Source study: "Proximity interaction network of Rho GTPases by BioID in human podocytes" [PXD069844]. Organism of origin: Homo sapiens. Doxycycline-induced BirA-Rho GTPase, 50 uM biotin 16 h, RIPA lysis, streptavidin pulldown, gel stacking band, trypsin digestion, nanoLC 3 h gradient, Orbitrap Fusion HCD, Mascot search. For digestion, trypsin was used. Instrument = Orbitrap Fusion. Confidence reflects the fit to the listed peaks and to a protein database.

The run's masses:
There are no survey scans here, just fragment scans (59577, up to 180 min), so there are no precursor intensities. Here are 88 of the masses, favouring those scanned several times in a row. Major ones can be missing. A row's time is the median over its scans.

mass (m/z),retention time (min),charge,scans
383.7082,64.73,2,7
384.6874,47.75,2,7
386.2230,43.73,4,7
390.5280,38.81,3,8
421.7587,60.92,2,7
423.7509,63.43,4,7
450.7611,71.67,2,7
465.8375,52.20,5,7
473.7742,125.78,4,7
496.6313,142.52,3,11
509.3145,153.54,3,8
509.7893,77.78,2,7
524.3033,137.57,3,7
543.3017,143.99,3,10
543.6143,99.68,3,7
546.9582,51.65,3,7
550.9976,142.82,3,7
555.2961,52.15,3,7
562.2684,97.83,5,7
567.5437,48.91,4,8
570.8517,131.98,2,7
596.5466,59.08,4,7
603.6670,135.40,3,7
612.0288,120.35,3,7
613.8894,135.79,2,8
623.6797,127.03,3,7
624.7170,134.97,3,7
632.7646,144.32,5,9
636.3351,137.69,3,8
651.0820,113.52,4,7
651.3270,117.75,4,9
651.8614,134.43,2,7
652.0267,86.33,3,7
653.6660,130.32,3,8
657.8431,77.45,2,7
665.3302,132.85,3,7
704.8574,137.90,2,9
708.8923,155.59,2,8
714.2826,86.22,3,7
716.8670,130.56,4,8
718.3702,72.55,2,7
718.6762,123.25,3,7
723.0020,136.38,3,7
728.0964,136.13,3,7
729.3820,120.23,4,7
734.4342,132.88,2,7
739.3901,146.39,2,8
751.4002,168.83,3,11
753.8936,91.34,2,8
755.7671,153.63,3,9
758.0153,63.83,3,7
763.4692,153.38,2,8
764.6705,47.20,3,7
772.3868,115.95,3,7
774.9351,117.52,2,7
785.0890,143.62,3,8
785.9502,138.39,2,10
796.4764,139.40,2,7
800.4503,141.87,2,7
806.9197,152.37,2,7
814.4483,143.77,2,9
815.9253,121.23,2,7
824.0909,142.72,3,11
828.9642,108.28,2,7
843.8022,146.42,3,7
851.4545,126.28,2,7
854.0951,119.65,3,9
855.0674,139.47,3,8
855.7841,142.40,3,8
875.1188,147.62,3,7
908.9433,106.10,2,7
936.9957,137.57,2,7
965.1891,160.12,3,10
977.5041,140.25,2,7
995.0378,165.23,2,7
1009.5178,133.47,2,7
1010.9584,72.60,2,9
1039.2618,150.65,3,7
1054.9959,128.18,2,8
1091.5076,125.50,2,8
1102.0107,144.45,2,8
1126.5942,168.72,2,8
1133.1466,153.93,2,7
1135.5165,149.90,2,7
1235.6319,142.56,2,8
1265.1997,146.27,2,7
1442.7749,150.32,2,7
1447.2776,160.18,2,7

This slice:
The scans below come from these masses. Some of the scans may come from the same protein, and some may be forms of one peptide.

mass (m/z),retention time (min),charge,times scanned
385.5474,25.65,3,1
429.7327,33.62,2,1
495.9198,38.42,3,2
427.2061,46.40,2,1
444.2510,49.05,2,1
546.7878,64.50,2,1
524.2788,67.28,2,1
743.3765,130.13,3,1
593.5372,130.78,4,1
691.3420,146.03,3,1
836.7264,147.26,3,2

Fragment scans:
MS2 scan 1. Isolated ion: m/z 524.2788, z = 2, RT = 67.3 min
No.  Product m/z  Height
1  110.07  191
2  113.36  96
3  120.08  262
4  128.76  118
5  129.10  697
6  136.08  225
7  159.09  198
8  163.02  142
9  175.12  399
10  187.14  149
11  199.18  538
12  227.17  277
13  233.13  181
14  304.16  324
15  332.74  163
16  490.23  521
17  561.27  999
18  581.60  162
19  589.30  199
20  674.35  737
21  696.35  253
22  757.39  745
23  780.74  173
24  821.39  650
Identified fragments: 175.12 is y1 +R; 304.16 is y2 +E; 490.23 is y4 +GE; 561.27 is y5 +A; 674.35 is y6 +I; 821.39 is y7 +M[Oxidation]; 227.17 is b2 +LL; 757.39 is y7-CH4SO; 199.18 is a2
What it could be:
* LLM[Oxidation]IAGEER [0.99]

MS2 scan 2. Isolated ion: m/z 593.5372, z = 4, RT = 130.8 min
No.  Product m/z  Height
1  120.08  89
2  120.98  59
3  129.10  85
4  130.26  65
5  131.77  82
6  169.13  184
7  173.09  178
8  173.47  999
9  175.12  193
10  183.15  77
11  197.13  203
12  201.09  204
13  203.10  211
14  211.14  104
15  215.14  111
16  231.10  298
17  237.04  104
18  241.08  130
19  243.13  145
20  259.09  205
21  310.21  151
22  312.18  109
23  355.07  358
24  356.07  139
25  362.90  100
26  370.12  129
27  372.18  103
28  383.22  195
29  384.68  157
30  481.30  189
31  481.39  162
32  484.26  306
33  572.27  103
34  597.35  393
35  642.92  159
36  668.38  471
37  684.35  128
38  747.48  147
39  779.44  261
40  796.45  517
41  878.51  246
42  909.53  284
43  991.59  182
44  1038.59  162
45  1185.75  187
Identified fragments: 175.12 is y1 +R; 312.18 is y2 +H; 383.22 is y3 +A; 484.26 is y4 +T; 597.35 is y5 +L; 668.38 is y6 +A; 796.45 is y7 +Q; 909.53 is y8 +I; 1038.59 is y9 +E; 684.35 is y12²⁺ +AEE; 231.10 is b2 +TE; 203.10 is a2; 372.18 is internal ELE
What it could be:
* TELEETTAEAEEEIQALTAHR [0.99]

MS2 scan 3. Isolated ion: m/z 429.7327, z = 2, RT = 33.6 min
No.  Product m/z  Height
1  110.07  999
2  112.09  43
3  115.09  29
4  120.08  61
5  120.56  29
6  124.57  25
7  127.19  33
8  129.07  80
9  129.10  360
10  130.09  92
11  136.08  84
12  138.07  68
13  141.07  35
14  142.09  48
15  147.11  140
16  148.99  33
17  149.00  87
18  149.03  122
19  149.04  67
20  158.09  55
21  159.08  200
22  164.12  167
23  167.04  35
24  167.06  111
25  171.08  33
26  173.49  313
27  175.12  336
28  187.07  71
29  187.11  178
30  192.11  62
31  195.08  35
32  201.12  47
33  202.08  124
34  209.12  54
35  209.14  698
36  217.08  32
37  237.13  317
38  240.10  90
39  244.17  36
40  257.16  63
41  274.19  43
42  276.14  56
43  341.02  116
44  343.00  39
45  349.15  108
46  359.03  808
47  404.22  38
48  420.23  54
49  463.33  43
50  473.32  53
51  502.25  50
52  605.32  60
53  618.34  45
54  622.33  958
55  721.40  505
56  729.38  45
Identified fragments: 175.12 is y1 +R; 274.19 is y2 +V; 622.33 is y5 +SNF; 721.40 is y6 +V; 237.13 is b2 +HV; 158.09 is y1-NH3; 257.16 is y2-NH3; 209.14 is a2; 187.11 is internal VS; 202.08 is internal SN; 349.15 is internal SNF; 110.07 is imm. H; 112.09 is imm. R-NH3; 120.08 is imm. F
What it could be:
* HVSNFVR [0.90]

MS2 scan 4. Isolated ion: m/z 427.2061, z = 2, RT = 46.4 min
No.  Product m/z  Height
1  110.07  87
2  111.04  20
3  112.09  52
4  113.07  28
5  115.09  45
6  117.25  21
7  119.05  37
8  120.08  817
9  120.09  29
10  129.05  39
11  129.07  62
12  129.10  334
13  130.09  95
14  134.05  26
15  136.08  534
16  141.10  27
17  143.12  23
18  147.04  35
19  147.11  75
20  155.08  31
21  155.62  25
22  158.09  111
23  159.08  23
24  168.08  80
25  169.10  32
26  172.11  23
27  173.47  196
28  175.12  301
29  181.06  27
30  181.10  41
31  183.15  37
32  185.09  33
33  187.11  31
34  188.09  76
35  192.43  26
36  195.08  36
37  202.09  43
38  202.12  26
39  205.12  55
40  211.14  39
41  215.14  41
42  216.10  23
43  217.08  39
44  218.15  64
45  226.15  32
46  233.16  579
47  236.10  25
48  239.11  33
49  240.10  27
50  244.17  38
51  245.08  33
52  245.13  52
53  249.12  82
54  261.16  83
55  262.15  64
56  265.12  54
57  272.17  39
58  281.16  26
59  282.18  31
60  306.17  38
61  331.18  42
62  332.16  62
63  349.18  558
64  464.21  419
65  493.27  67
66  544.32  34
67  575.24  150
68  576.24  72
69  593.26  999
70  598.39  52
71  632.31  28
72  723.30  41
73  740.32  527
Identified fragments: 175.12 is y1 +R; 262.15 is y2 +S; 349.18 is y3 +S; 464.21 is y4 +D; 593.26 is y5 +E; 740.32 is y6 +F; 261.16 is b2 +LF; 158.09 is y1-NH3; 245.13 is y2-NH3; 331.18 is y3-H2O; 332.16 is y3-NH3; 575.24 is y5-H2O; 576.24 is y5-NH3; 723.30 is y6-NH3; 233.16 is a2; 217.08 is internal ED-CO; 245.08 is internal ED; 112.09 is imm. R-NH3; 120.08 is imm. F
What it could be:
* LFEDSSR [0.99]

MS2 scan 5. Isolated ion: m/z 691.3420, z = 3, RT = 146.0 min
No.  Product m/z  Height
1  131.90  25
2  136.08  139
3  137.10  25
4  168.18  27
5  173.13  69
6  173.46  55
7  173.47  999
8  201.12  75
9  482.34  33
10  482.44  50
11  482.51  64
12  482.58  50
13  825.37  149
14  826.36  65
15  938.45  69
Identified fragments: 825.37 is y7; 938.45 is y8 +I; 201.12 is b2 +SL; 173.13 is a2; 136.08 is imm. Y
What it could be:
* SLLEQDLATYITEC[Carboxymethyl]SSLK [0.60]

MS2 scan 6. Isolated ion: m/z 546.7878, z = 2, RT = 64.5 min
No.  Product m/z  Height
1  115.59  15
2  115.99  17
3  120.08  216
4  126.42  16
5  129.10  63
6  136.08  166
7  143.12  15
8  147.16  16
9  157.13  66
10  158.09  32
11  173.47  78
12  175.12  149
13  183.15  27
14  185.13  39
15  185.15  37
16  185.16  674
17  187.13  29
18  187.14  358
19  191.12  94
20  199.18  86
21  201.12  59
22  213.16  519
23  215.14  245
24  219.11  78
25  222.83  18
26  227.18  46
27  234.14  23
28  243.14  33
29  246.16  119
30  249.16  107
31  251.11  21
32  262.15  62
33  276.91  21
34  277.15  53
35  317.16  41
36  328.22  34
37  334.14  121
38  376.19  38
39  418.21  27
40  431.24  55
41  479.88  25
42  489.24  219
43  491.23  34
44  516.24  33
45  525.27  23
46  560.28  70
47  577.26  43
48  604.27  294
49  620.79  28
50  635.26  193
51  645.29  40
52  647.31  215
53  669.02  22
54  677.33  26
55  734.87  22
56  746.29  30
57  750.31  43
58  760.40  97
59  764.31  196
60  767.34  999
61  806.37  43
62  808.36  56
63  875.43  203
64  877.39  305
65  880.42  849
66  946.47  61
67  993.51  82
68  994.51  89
Identified fragments: 175.12 is y1 +R; 246.16 is y2 +A; 489.24 is y4 +NE; 604.27 is y5 +D; 767.34 is y6 +Y; 880.42 is y7 +I; 993.51 is y8 +L; 213.16 is b2 +VL; 158.09 is y1-NH3; 750.31 is y6-NH3; 185.16 is a2; 199.18 is internal LI-CO; 227.18 is internal LI; 249.16 is internal IY-CO; 277.15 is internal IY; 136.08 is imm. Y; 994.51 is y8 iso1
What it could be:
* VLIYDNEAR [0.99]
Looks chimeric with: FADLSEAANR [z=2] - 219.11 is b2; 334.14 is b3; 431.24 is y4; 560.28 is y5; 647.31 is y6; 760.40 is y7; 875.43 is y8; 946.47 is y9

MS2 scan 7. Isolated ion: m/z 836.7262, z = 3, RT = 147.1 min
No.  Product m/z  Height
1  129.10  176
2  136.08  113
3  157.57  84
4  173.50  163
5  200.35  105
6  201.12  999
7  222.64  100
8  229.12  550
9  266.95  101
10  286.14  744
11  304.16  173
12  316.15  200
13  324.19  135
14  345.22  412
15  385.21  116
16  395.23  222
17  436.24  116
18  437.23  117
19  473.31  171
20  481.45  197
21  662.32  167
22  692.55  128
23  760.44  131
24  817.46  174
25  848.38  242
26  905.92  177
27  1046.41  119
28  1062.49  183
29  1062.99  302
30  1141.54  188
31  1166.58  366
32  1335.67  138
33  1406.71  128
Identified fragments: 345.22 is y3 +PTK; 473.31 is y4 +K; 760.44 is y6 +WT; 817.46 is y7 +G; 848.38 is y14²⁺; 1062.49 is y18²⁺; 229.12 is b2 +DL; 286.14 is b3 +G; 385.21 is b4 +V; 129.10 is y1-H2O; 201.12 is a2; 316.15 is internal VTD; 1062.99 is y18²⁺ iso1
What it could be:
* DLGVTDVLC[Carboxymethyl]EAC[Carboxymethyl]DQLGWTKPTK [0.90]

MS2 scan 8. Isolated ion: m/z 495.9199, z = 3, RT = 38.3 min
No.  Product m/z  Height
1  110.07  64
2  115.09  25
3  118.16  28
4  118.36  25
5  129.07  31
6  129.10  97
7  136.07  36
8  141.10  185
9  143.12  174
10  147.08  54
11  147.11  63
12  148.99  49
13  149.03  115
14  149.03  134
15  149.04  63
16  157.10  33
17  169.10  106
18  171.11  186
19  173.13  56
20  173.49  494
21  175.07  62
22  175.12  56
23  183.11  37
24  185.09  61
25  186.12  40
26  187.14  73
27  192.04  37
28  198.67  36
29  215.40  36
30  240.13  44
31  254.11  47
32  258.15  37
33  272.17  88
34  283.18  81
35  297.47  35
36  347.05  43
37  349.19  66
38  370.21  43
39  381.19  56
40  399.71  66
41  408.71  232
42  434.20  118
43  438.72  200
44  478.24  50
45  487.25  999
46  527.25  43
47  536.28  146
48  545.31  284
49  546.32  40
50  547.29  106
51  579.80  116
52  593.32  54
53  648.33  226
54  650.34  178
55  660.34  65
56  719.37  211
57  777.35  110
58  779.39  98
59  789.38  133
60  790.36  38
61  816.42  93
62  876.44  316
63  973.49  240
Identified fragments: 175.12 is y1 +R; 272.17 is y2 +P; 593.32 is y5 +PSH; 650.34 is y6 +G; 779.39 is y7 +E; 876.44 is y8 +P; 438.72 is y8²⁺; 973.49 is y9 +P; 487.25 is y9²⁺; 171.11 is b2 +VA; 258.15 is b3 +S; 381.19 is y7-H2O²⁺; 478.24 is y9-H2O²⁺; 240.13 is b3-H2O; 143.12 is a2; 110.07 is imm. H
What it could be:
* VASSPAPPEGPSHPR [0.99]

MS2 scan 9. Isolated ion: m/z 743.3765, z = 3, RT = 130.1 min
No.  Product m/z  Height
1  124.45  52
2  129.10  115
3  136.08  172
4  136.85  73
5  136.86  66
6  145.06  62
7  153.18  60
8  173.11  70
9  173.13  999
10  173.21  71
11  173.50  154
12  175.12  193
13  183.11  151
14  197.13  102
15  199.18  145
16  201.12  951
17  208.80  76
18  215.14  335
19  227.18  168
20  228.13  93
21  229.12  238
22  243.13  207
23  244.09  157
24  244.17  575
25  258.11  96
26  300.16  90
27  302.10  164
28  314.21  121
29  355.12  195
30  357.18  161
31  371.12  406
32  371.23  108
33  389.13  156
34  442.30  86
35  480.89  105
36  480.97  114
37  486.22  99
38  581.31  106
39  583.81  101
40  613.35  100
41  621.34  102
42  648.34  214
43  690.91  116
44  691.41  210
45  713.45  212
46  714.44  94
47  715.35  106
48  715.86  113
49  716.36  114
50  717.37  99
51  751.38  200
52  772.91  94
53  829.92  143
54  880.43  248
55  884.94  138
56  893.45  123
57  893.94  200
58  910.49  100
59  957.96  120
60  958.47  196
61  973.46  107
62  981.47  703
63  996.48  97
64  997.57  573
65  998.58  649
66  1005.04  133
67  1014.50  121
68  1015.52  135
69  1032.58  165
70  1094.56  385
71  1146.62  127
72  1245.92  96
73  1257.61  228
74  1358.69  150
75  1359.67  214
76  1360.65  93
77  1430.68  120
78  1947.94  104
Identified fragments: 175.12 is y1 +R; 751.38 is y6; 880.43 is y7 +E; 981.47 is y8 +T; 1094.56 is y9 +I; 1257.61 is y10 +Y; 1358.69 is y11 +T; 715.35 is y12²⁺ +A; 893.45 is y15²⁺ +QDL; 957.96 is y16²⁺ +E; 1014.50 is y17²⁺ +L; 201.12 is b2 +SL; 314.21 is b3 +L; 884.94 is y15-NH3²⁺; 183.11 is b2-H2O; 173.13 is a2; 300.16 is internal DLA; 357.18 is internal QDL; 486.22 is internal LEQD; 136.08 is imm. Y; 715.86 is y12²⁺ iso1; 716.36 is y12²⁺ iso2; 958.47 is y16²⁺ iso1
What it could be:
* SLLEQDLATYITEC[Carboxymethyl]SSLKR [0.99]

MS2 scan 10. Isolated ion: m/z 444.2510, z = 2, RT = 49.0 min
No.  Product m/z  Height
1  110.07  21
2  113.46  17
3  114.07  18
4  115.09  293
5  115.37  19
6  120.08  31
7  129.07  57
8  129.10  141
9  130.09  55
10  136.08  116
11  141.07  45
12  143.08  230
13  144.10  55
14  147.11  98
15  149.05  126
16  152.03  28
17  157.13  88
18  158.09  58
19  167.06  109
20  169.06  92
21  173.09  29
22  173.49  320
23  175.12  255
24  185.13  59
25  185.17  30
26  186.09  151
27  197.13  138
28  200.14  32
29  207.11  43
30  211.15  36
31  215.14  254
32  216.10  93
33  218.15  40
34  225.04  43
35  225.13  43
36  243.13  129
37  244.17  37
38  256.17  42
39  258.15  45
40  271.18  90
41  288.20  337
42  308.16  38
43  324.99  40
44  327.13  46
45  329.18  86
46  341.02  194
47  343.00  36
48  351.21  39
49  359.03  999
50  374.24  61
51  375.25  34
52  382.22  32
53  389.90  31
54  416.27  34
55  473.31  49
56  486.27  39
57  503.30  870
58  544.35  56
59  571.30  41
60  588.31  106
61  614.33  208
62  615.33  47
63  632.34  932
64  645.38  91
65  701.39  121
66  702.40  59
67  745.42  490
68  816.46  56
Identified fragments: 175.12 is y1 +R; 288.20 is y2 +L; 416.27 is y3 +Q; 503.30 is y4 +S; 632.34 is y5 +E; 745.42 is y6 +L; 816.46 is y7 +A; 143.08 is b2 +AA; 256.17 is b3 +L; 158.09 is y1-NH3; 271.18 is y2-NH3; 486.27 is y4-NH3; 614.33 is y5-H2O; 308.16 is y5-NH3²⁺; 115.09 is a2; 157.13 is internal AL-CO; 185.13 is internal AL; 215.14 is internal LE-CO; 216.10 is internal SQ; 225.13 is internal LE-H2O; 243.13 is internal LE; 329.18 is internal SQL
What it could be:
* AALESQLR [0.99]

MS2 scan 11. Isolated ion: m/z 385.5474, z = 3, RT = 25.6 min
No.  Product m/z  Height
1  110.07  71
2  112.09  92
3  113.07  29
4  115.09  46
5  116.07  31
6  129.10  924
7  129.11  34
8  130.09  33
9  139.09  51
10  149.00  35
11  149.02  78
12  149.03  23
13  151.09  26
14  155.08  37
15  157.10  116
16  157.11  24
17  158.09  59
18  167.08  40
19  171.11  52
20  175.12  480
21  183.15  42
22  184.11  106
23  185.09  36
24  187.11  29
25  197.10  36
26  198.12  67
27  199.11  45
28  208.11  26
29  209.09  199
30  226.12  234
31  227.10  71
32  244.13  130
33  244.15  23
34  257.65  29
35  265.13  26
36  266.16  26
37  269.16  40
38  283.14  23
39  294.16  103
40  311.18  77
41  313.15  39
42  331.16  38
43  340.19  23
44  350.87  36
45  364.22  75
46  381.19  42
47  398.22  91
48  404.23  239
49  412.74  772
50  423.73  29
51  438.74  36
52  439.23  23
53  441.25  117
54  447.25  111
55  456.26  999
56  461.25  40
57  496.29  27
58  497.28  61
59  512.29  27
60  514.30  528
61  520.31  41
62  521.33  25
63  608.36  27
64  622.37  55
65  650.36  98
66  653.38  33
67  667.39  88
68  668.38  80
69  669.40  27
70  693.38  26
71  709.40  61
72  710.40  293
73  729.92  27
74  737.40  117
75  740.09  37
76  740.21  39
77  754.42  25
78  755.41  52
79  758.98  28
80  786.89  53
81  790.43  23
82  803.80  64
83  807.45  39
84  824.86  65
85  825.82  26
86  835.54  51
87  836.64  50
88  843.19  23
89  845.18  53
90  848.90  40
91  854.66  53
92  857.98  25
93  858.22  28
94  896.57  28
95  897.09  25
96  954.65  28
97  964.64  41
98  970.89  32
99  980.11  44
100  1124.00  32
Identified fragments: 175.12 is y1 +R; 514.30 is y4 +PLE; 257.65 is y4²⁺; 364.22 is y6²⁺ +GR; 412.74 is y7²⁺ +P; 456.26 is y8²⁺ +S; 520.31 is y9²⁺ +K; 244.13 is b2 +DK; 331.16 is b3 +S; 157.11 is y1-H2O; 158.09 is y1-NH3; 496.29 is y4-H2O; 497.28 is y4-NH3; 653.38 is y5-NH3; 709.40 is y6-H2O; 710.40 is y6-NH3; 807.45 is y7-NH3; 404.23 is y7-NH3²⁺; 447.25 is y8-H2O²⁺; 226.12 is b2-H2O; 227.10 is b2-NH3; 313.15 is b3-H2O; 155.08 is internal PG; 157.10 is internal SP-CO; 167.08 is internal SP-H2O; 185.09 is internal SP; 311.18 is internal PGR; 340.19 is internal PLE; 398.22 is internal SPGR; 650.36 is internal PGRPLE; 112.09 is imm. R-NH3; 129.11 is imm. R
What it could be:
* DKSPGRPLER [0.99]

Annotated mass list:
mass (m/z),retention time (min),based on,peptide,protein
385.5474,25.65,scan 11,DKSPGRPLER,CIT
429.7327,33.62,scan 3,HVSNFVR,CIT
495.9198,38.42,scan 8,VASSPAPPEGPSHPR,CIT
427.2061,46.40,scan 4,LFEDSSR,CIT
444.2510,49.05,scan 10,AALESQLR,CIT
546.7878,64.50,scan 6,VLIYDNEAR,CIT
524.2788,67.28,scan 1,LLM[Oxidation]IAGEER,CIT
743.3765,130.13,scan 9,SLLEQDLATYITEC[Carboxymethyl]SSLKR,CIT
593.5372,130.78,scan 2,TELEETTAEAEEEIQALTAHR,CIT
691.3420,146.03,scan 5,SLLEQDLATYITEC[Carboxymethyl]SSLK (uncertain),"CIT, if the peptide is right"
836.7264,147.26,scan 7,DLGVTDVLC[Carboxymethyl]EAC[Carboxymethyl]DQLGWTKPTK,DDX47

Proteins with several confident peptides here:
- Scans 1, 2, 3, 4, 6, 8, 9, 10 and 11: 9 peptides of Citron Rho-interacting kinase (CIT, O14578). These scans cover residues 72-78, 501-519, 898-905, 909-929, 1475-1483, 1644-1652, 1937-1951, 1969-1978 and 1997-2003 of its 2027 residues. Scan 5 may belong here too.